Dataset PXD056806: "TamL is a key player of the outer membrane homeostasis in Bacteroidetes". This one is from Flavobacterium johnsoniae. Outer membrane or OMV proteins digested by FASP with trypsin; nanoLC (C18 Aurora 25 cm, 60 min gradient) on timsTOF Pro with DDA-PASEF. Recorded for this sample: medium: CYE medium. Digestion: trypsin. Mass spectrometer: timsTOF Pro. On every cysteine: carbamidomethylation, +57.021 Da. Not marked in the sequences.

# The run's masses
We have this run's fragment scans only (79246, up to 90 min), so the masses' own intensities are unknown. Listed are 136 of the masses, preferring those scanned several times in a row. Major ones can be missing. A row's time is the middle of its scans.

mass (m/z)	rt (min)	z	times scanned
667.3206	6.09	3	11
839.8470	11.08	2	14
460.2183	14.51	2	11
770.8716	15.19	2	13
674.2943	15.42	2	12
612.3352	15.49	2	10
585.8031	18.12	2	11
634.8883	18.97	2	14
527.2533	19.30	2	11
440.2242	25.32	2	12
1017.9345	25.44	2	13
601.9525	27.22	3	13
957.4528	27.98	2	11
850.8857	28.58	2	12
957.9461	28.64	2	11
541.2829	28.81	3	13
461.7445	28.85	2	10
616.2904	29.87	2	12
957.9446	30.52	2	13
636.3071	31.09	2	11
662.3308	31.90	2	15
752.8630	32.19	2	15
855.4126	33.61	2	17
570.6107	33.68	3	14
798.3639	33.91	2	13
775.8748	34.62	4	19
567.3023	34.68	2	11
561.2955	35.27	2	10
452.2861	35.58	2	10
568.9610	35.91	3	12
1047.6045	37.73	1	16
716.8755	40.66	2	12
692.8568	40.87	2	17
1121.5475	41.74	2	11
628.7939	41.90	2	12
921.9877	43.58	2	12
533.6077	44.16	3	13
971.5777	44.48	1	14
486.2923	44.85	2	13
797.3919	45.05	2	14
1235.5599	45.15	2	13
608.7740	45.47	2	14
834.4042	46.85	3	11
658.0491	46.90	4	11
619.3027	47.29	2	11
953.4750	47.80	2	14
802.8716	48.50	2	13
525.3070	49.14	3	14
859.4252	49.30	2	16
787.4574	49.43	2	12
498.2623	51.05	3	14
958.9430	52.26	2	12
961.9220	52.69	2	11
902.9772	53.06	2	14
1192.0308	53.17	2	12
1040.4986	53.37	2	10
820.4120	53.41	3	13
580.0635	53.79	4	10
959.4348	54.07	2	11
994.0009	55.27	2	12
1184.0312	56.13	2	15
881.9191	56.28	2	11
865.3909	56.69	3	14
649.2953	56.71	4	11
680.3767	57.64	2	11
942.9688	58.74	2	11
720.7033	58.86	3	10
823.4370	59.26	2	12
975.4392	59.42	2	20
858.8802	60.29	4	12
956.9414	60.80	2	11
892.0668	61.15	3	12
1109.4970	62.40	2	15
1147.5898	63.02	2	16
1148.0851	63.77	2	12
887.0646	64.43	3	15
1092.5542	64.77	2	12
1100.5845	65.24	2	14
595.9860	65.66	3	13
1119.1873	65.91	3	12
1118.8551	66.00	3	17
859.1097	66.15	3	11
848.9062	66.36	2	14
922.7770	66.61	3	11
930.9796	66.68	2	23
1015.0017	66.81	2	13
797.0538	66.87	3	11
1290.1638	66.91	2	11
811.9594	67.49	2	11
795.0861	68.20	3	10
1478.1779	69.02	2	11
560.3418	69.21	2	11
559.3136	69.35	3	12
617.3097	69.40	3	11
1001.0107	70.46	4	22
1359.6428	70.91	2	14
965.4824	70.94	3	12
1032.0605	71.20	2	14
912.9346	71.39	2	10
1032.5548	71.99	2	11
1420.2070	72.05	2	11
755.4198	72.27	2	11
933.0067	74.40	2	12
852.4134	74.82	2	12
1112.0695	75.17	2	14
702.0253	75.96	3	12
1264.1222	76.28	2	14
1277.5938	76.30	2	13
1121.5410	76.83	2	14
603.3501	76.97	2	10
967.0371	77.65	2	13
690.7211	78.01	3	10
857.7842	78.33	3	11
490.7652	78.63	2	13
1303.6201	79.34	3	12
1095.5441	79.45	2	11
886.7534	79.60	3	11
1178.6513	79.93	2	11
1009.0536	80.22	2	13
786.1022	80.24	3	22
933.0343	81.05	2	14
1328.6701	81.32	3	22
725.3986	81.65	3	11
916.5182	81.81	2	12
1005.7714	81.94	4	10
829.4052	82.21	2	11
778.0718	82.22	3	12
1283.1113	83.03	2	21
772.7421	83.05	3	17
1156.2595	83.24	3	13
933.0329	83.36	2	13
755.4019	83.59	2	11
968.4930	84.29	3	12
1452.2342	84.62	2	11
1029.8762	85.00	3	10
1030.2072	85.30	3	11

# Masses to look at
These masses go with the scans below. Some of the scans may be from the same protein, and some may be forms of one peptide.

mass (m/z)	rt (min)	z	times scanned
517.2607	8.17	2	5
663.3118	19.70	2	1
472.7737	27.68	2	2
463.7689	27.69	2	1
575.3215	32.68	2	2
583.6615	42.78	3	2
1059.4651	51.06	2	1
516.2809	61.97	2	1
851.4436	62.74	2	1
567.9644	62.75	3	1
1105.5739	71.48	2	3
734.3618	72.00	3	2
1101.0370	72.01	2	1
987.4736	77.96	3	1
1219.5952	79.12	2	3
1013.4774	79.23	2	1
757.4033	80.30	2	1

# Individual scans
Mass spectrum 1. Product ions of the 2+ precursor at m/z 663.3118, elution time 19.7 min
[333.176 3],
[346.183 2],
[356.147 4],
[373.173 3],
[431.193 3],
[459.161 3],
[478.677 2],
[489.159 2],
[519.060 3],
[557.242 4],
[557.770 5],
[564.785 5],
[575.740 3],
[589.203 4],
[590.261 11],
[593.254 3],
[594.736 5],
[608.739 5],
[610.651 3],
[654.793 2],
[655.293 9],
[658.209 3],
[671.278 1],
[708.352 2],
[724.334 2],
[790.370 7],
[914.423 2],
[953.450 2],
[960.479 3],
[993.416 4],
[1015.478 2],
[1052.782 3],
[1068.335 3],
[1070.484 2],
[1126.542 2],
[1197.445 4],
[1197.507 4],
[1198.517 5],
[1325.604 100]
Interpreted peaks:
y3 +GEK: 333.18
y5 +PC: 590.26
y7 +SL: 790.37
y8 +Y: 953.45
y10 +ED: 1197.51
b3 +KED: 373.17
b8: 993.42
b3-17: 356.15
parent-17^2+: 654.79
parent: 1325.60
y10 M+1: 1198.52
Peptide candidates:
  KEDYSLPCGEK: 90%
From: Ribosomal RNA small subunit methyltransferase A (rsmA, A5FLP4)

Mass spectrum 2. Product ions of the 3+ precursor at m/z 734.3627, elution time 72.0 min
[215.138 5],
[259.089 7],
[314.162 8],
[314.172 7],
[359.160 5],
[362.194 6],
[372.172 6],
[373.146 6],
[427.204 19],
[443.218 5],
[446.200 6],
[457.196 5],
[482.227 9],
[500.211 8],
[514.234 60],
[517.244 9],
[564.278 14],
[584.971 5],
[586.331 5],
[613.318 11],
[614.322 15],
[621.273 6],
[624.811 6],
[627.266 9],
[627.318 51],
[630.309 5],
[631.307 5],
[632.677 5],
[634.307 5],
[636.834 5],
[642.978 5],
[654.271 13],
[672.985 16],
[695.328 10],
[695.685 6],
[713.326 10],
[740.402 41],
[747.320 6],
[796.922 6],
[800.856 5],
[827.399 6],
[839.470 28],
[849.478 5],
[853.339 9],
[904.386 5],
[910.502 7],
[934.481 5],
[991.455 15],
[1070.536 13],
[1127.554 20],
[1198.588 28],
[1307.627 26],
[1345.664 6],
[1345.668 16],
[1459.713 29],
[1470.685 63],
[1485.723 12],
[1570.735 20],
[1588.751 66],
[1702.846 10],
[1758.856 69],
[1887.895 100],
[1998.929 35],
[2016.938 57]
Interpreted peaks:
y3 +HDR: 427.20
y4 +S: 514.23
y5 +I: 627.32
y5^2+: 314.16
y6 +I: 740.40
y7 +V: 839.47
y8 +A: 910.50
y9 +C: 1070.54
y10 +G: 1127.55
y10^2+: 564.28
y11 +A: 1198.59
y12 +F: 1345.67
y13 +N: 1459.71
y14 +E: 1588.75
y16 +GL: 1758.86
y17 +E: 1887.90
y18 +E: 2016.94
y18^3+: 672.99
b3 +ALE: 314.17
b4 +E: 443.22
b6 +GL: 613.32
y6-17^2+: 362.19
y14-18: 1570.74
y18-18: 1998.93
b5-18: 482.23
int. LEE: 372.17
Peptide candidates:
  ALEEGLENFAGCAVIISHDR: 99%
From: Energy-dependent translational throttle protein EttA (ettA, A0A1M5SNN9)

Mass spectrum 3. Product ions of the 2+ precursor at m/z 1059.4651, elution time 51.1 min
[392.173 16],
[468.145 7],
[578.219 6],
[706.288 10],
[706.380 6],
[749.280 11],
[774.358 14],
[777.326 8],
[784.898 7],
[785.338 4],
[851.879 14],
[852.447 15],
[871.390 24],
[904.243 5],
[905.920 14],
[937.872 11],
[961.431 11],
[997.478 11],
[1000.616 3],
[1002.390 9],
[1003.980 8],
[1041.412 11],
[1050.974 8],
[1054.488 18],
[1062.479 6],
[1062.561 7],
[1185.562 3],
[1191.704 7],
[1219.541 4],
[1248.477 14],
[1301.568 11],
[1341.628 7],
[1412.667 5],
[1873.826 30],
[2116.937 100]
Interpreted peaks:
y8: 852.45
y13: 1341.63
y14 +A: 1412.67
y18: 1873.83
b3 +MIM[+15.9949]: 392.17
b6 +GEQ: 706.29
b7 +A: 777.33
b12-18: 1248.48
parent-17^2+: 1050.97
Peptide candidates:
  MIM[+15.9949]GEQATDSGEFSVGDTVK: 70%
  M[+15.9949]IMGEQATDSGEFSVGDTVK: 15%
From: Energy-dependent translational throttle protein EttA (ettA, A0A1M5SNN9)

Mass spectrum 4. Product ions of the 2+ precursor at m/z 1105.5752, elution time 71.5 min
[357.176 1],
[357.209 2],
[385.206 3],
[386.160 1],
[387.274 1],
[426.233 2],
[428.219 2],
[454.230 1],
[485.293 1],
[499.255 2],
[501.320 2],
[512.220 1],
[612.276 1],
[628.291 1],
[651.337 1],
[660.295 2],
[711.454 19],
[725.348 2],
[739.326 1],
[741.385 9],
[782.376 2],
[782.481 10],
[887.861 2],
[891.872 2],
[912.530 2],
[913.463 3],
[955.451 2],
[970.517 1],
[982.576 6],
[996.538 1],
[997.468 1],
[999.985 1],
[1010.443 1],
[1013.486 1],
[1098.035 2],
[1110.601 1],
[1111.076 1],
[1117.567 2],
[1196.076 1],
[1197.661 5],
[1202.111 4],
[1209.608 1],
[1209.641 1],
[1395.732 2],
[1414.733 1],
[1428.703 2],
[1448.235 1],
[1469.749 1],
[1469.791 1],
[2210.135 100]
Interpreted peaks:
y3 +LVR: 387.27
y4 +N: 501.32
y6 +PL: 711.45
y7 +A: 782.48
y9 +AE: 982.58
y11 +SQ: 1197.66
y14 +GNT: 1469.79
y17^2+ +NEL: 913.46
b4: 385.21
b5 +N: 499.26
b6 +E: 628.29
b7 +L: 741.39
b10 +GNT: 1013.49
y13-17: 1395.73
y19-18^2+: 996.54
int. LNE: 357.18
int. EALN: 428.22
Peptide candidates:
  AEALNELGNTSQAEAPLNLVR: 99%
From: RagB/SusD domain protein (Fjoh_4433, A5FBI4)

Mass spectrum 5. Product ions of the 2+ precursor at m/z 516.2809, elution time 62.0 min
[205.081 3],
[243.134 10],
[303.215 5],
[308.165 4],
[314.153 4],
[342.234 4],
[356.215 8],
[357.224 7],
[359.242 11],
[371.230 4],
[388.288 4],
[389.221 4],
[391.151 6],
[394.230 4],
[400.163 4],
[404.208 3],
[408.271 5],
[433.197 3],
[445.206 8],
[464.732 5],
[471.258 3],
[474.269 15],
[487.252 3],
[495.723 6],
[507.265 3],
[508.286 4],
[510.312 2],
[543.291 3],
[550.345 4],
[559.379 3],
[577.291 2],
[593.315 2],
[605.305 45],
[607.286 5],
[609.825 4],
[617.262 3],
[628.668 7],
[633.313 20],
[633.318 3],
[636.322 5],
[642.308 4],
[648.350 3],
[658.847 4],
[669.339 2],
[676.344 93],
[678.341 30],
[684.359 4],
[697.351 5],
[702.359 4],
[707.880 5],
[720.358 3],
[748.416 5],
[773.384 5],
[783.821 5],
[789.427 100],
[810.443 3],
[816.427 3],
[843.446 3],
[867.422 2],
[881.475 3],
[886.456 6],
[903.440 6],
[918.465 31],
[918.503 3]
Interpreted peaks:
y3 +ALR: 359.24
y4 +D: 474.27
y5 +M: 605.31
y6 +A: 676.34
y7 +I: 789.43
y8 +E: 918.47
b2 +LE: 243.13
b3 +I: 356.22
Peptide candidates:
  LEIAMDALR: 99%
From: Energy-dependent translational throttle protein EttA (ettA, A0A1M5SNN9)

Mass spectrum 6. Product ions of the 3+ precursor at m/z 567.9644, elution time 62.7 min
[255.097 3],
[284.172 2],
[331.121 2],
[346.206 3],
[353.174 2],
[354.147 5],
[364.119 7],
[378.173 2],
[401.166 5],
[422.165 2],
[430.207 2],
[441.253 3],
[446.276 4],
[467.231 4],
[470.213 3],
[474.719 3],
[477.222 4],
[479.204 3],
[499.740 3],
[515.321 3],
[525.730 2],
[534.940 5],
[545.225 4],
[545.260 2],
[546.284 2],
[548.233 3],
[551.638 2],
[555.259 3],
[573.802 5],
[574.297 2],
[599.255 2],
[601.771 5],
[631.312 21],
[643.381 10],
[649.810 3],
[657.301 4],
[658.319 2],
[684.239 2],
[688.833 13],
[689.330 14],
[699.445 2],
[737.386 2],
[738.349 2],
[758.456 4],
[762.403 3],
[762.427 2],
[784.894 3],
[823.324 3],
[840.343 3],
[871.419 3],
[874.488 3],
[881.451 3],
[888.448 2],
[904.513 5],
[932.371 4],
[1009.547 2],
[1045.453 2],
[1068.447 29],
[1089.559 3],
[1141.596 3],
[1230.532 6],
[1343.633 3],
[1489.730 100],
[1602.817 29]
Interpreted peaks:
y3 +WLK: 446.28
y9: 1089.56
y10^2+ +G: 573.80
y11^2+ +D: 631.31
y12^2+ +D: 688.83
y13 +I: 1489.73
y14 +L: 1602.82
y14^3+: 534.94
b11: 1141.60
int. IDDG: 401.17
y12^2+ M+1: 689.33
Peptide candidates:
  VLIDDGGEVSRDWLK: 99%
From: Uncharacterized protein (SAMN05444388_101917, A0A1M5HM32)

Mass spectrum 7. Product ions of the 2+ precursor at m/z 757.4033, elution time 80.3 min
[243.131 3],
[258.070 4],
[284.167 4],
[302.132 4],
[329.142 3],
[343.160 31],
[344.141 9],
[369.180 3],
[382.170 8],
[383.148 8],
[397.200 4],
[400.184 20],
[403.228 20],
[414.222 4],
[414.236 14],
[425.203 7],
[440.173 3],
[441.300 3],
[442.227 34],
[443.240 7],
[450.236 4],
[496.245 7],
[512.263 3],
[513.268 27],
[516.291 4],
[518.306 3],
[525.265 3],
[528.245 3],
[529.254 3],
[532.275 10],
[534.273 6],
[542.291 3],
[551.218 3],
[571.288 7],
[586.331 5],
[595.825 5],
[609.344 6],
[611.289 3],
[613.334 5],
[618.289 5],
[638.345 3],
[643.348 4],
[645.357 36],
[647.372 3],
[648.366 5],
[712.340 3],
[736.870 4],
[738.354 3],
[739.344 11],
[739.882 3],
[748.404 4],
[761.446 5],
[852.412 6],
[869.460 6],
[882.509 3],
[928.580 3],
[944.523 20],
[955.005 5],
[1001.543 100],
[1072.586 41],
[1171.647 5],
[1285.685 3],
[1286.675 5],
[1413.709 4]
Interpreted peaks:
y3 +LDR: 403.23
y4 +E: 532.28
y5 +L: 645.36
y7 +WI: 944.52
y8 +G: 1001.54
y9 +A: 1072.59
y10 +V: 1171.65
y10^2+: 586.33
y11 +N: 1285.69
y11^2+: 643.35
b3 +LDN: 343.16
b4 +V: 442.23
b5 +A: 513.27
b8 +GWI: 869.46
b4-17: 425.20
b5-17: 496.25
b7-18: 738.35
b7-17: 739.34
b8-17: 852.41
a4: 414.24
parent-18^2+: 748.40
int. DNVA: 400.18
Peptide candidates:
  LDNVAGWILELDR: 99%
From: Energy-dependent translational throttle protein EttA (ettA, A0A1M5SNN9)

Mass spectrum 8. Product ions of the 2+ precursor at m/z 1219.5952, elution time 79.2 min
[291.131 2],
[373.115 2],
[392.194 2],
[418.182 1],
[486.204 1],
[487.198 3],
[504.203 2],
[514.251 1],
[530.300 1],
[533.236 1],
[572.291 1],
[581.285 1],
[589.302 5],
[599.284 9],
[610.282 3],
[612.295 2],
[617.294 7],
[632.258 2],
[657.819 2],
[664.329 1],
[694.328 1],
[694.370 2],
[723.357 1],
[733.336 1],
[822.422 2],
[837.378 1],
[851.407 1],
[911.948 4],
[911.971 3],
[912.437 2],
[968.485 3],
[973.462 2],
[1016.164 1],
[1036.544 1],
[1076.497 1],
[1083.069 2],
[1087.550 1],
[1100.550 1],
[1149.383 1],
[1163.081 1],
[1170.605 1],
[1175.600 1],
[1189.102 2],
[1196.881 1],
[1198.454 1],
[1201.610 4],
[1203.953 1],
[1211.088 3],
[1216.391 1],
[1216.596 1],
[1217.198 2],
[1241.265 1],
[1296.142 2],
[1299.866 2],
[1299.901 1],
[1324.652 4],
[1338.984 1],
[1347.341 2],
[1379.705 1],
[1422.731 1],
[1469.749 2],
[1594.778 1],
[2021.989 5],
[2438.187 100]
Interpreted peaks:
y5: 581.29
y6 +I: 694.37
y7 +Q: 822.42
y9 +DV: 1036.54
y19: 2021.99
b5: 504.20
b6 +L: 617.29
b5-18: 486.20
b6-18: 599.28
parent-17^2+: 1211.09
Peptide candidates:
  N[+0.9840]GMISLPDTSGTNIDVQIFDTAK: 85%
From: Uncharacterized protein (SAMN05444388_101917, A0A1M5HM32)

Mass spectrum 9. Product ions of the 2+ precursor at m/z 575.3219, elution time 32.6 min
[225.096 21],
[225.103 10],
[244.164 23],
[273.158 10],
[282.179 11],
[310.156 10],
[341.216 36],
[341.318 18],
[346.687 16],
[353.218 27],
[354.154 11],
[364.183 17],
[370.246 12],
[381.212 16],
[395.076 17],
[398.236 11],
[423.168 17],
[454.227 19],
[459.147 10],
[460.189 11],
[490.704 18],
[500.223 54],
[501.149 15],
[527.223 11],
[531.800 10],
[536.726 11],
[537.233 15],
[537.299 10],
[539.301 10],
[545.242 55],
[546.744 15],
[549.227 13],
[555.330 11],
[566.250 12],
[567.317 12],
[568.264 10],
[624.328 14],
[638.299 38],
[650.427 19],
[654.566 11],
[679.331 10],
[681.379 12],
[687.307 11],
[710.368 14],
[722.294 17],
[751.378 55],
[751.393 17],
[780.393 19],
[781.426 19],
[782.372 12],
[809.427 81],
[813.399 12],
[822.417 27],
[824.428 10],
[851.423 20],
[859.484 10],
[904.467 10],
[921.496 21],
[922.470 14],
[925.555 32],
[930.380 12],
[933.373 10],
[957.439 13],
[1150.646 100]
Interpreted peaks:
y2 +PK: 244.16
y3 +P: 341.22
y6 +PIV: 650.43
y8 +FQ: 925.56
y9^2+ +H: 531.80
b2 +SH: 225.10
b4 +FQ: 500.22
b6 +PI: 710.37
b7 +V: 809.43
b3-18: 354.15
Peptide candidates:
  SHFQPIVPPK: 99%
From: Uncharacterized protein (SAMN05444388_101917, A0A1M5HM32)

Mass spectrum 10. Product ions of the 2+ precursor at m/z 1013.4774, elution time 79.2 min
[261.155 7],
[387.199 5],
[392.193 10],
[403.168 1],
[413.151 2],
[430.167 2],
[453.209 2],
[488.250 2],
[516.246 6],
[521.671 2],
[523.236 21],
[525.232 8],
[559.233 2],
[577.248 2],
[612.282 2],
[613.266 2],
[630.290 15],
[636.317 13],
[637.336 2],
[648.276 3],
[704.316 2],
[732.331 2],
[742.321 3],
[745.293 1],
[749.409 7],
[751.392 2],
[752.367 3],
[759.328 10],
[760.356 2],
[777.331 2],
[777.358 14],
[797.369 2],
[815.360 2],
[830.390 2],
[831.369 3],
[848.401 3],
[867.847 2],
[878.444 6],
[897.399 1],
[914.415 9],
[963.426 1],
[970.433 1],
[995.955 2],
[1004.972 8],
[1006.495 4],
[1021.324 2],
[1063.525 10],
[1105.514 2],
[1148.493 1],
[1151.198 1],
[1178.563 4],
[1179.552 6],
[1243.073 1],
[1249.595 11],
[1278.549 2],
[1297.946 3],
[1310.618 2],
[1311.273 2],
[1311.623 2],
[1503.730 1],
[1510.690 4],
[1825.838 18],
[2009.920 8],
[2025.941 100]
Interpreted peaks:
y3 +GGK: 261.16
y4 +M: 392.19
y5 +M: 523.24
y6 +I: 636.32
y7 +L: 749.41
y8 +E: 878.44
y9 +Q: 1006.50
y10 +G: 1063.53
y11 +D: 1178.56
y12 +A: 1249.60
y14 +NF: 1510.69
y16 +WE: 1825.84
b3 +SIW: 387.20
b4 +E: 516.25
b5 +N: 630.29
b6 +F: 777.36
b7 +A: 848.40
b8 +D: 963.43
b10 +GQ: 1148.49
b13 +ELI: 1503.73
b5-18: 612.28
b5-17: 613.27
b7-18: 830.39
b7-17: 831.37
a4: 488.25
parent-17^2+: 1004.97
parent: 2025.94
Peptide candidates:
  SIWENFADGQELIMMGGK: 99%
From: Energy-dependent translational throttle protein EttA (ettA, A0A1M5SNN9)

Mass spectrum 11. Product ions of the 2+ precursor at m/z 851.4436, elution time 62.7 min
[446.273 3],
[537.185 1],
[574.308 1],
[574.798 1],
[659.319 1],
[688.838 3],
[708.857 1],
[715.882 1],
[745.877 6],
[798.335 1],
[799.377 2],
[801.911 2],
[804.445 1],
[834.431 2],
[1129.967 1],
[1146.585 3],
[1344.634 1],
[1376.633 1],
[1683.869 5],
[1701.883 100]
Interpreted peaks:
y3 +WLK: 446.27
y6 +SRD: 804.45
y10: 1146.59
y12 +DD: 1376.63
y12^2+: 688.84
y14^2+ +LI: 801.91
b8: 799.38
parent: 1701.88
Peptide candidates:
  VLIDDGGEVSRDWLK: 90%
From: Uncharacterized protein (SAMN05444388_101917, A0A1M5HM32)

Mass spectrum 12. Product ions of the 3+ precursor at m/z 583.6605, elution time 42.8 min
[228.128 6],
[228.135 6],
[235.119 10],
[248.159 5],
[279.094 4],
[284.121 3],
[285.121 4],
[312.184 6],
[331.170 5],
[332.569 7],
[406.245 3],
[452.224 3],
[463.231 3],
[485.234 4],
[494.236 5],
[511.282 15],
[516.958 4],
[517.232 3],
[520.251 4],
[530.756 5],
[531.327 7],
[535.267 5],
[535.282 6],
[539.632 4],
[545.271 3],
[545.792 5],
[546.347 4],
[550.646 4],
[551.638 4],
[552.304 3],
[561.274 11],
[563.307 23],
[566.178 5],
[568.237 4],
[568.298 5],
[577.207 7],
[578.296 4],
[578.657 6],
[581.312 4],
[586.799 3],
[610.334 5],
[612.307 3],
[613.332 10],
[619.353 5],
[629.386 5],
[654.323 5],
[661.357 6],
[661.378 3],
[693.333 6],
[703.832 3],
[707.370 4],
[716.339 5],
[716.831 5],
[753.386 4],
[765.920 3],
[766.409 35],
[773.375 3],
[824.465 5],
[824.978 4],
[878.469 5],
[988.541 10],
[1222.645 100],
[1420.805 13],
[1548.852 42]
Interpreted peaks:
y4: 531.33
y8: 988.54
y9^2+ +H: 563.31
y10 +P: 1222.65
y11^2+ +V: 661.36
y12 +V: 1420.81
y13 +Q: 1548.85
y13^3+: 516.96
y14^2+ +V: 824.47
y13-18^2+: 765.92
y13-17^2+: 766.41
int. VQ: 228.14
int. PH: 235.12
Peptide candidates:
  TVQVVPHITNEIKDR: 99%
From: CTP synthase (pyrG, A5FHA4)

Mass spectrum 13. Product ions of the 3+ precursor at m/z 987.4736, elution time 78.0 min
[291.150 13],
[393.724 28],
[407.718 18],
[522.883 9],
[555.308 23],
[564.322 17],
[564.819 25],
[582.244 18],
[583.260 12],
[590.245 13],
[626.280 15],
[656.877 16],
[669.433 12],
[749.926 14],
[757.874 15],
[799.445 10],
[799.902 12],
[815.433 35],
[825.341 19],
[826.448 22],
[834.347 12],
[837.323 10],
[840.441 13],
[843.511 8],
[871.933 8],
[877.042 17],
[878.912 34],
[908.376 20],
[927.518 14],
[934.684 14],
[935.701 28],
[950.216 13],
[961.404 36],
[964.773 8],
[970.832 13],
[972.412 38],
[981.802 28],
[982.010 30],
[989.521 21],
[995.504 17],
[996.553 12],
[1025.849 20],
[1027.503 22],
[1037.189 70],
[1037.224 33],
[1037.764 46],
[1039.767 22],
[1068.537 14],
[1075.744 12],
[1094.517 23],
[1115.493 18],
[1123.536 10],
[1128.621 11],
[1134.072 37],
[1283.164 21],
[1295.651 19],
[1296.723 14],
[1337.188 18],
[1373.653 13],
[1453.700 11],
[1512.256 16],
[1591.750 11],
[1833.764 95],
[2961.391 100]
Interpreted peaks:
y4: 582.24
y6 +EN: 825.34
y7 +F: 972.41
y15: 1833.76
y19^2+: 1123.54
y24^2+: 1373.65
b8^2+: 407.72
b9 +L: 927.52
b11^2+ +LS: 564.32
b20^2+: 1068.54
y15-18^2+: 908.38
b11-18^2+: 555.31
b17-18^2+: 871.93
parent-17^3+: 981.80
Peptide candidates:
  LTEKGDAVLLSPACASFDLFENYEDR: 90%
From: UDP-N-acetylmuramoylalanine--D-glutamate ligase (murD, A5FIY1)

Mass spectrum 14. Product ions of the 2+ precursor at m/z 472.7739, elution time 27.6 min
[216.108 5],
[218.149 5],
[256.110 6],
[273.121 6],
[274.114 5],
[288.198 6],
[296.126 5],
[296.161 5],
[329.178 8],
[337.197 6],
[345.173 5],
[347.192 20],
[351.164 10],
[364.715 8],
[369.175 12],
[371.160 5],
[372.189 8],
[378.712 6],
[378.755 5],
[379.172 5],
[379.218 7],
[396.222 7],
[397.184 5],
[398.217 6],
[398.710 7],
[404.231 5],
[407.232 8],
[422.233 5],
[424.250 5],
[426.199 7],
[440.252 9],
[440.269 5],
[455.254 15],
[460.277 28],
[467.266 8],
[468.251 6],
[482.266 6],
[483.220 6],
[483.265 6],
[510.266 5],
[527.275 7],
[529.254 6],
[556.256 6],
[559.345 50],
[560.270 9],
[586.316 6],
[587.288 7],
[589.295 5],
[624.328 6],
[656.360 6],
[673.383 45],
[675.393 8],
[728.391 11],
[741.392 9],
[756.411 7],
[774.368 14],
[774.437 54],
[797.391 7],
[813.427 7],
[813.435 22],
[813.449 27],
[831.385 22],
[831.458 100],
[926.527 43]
Interpreted peaks:
y2 +AK: 218.15
y3 +E: 347.19
y4 +I: 460.28
y5 +V: 559.35
y6 +N: 673.38
y6^2+: 337.20
y7 +T: 774.44
y8 +G: 831.46
y3-18: 329.18
y6-17: 656.36
y7-18^2+: 378.71
y8-18: 813.45
y8-18^2+: 407.23
b4-17: 369.18
b5-18: 467.27
b5-17: 468.25
int. GTN: 273.12
int. GTNV: 372.19
Peptide candidates:
  LGTNVIEAK: 99%
From: Energy-dependent translational throttle protein EttA (ettA, A0A1M5SNN9)

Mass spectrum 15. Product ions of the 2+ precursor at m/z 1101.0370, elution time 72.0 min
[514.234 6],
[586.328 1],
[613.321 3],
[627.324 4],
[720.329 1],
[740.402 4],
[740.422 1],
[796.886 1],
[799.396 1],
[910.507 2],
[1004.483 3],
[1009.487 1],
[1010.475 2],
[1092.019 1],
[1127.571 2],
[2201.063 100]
Same neutral mass as scan 2, at another charge and at about the same time. Shared peaks include that scan's b6, y4, y5, y6, y8 and y10.
Interpreted peaks:
y4: 514.23
y5 +I: 627.32
y6 +I: 740.40
y8 +AV: 910.51
y10 +GC: 1127.57
b6: 613.32
parent-18^2+: 1092.02
parent: 2201.06
Peptide candidates:
  ALEEGLENFAGCAVIISHDR: 90%
From: Energy-dependent translational throttle protein EttA (ettA, A0A1M5SNN9)

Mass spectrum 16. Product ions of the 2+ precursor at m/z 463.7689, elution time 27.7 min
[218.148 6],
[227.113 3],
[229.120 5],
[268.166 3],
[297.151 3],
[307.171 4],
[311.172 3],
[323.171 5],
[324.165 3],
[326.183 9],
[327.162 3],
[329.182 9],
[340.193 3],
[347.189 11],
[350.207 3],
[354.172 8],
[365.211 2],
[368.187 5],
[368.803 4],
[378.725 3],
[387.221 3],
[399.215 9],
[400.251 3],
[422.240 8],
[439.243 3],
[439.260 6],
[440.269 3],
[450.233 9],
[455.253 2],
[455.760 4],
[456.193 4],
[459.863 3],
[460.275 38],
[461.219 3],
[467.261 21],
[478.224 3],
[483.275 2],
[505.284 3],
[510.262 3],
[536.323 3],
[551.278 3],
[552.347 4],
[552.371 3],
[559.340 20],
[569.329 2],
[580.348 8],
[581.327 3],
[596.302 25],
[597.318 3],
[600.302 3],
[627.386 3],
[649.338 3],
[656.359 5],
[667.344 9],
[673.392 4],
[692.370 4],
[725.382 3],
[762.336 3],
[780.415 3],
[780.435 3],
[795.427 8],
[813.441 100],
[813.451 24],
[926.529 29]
Relative to scan 14, the neutral mass is about 18.01 Da lighter. The peaks in common include scan 14's y2, y3, y4, y5 and y6. Shifted by that mass: that scan's y8 to 813.45.
Interpreted peaks:
y2 +AK: 218.15
y3 +E: 347.19
y4 +I: 460.28
y5 +V: 559.34
y6 +N: 673.39
y8 +GT[-18.0106]: 813.45
b4: 368.19
b5 +V: 467.26
b6 +I: 580.35
b8 +EA: 780.42
y3-18: 329.18
y6-17: 656.36
y8-18: 795.43
b5-17: 450.23
b7-17: 692.37
a6: 552.35
parent-17^2+: 455.25
parent: 926.53
int. T[-18.0106]NV: 297.15
int. GT[-18.0106]NV: 354.17
Peptide candidates:
  LGT[-18.0106]NVIEAK: 85%
From: Energy-dependent translational throttle protein EttA (ettA, A0A1M5SNN9)

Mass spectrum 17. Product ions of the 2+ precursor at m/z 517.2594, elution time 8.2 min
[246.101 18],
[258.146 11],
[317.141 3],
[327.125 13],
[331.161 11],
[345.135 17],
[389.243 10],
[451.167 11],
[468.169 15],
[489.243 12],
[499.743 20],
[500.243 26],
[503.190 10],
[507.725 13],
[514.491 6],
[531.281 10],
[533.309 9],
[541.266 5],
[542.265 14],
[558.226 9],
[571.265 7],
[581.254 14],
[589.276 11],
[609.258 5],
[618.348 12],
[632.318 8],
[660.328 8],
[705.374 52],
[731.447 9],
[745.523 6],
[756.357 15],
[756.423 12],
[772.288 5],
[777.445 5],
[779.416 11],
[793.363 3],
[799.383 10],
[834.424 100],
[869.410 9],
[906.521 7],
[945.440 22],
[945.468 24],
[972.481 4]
Interpreted peaks:
y3 +IEK: 389.24
y6 +SAA: 618.35
y7 +S: 705.37
y8 +E: 834.42
y2-18: 258.15
y9-17: 945.44
b9-18: 869.41
Peptide candidates:
  AQESSAAIEK: 90%
From: Uncharacterized protein (SAMN05444388_101917, A0A1M5HM32)

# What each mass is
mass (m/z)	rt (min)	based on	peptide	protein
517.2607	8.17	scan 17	AQESSAAIEK	Uncharacterized protein (A0A1M5HM32)
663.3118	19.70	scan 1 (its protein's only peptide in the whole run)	KEDYSLPCGEK	rsmA (rests on one peptide)
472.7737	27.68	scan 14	LGTNVIEAK	ettA
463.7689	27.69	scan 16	LGT[-18.0106]NVIEAK	ettA
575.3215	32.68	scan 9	SHFQPIVPPK	Uncharacterized protein (A0A1M5HM32)
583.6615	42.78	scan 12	TVQVVPHITNEIKDR	pyrG
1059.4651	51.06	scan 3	MIM[+15.9949]GEQATDSGEFSVGDTVK (site uncertain)	ettA
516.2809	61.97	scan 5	LEIAMDALR	ettA
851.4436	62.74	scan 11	VLIDDGGEVSRDWLK	Uncharacterized protein (A0A1M5HM32)
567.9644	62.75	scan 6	VLIDDGGEVSRDWLK	Uncharacterized protein (A0A1M5HM32)
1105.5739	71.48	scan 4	AEALNELGNTSQAEAPLNLVR	RagB/SusD domain protein (A5FBI4)
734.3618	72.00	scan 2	ALEEGLENFAGCAVIISHDR	ettA
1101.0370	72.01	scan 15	ALEEGLENFAGCAVIISHDR	ettA
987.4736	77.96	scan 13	LTEKGDAVLLSPACASFDLFENYEDR	murD
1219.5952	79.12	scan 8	N[+0.9840]GMISLPDTSGTNIDVQIFDTAK	Uncharacterized protein (A0A1M5HM32)
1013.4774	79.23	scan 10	SIWENFADGQELIMMGGK	ettA
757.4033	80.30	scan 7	LDNVAGWILELDR	ettA

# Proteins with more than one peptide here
- Scans 2, 3, 5, 7, 10, 14, 15 and 16: 6 peptides of Energy-dependent translational throttle protein EttA (ettA, A0A1M5SNN9). These scans cover residues 153-161, 231-243, 328-336, 377-396, 412-429 and 491-510 of its 563 residues.
- Scans 6, 8, 9, 11 and 17: 4 peptides of Uncharacterized protein (SAMN05444388_101917, A0A1M5HM32). These scans cover residues 12-21, 98-107, 152-166 and 331-353 of its 559 residues.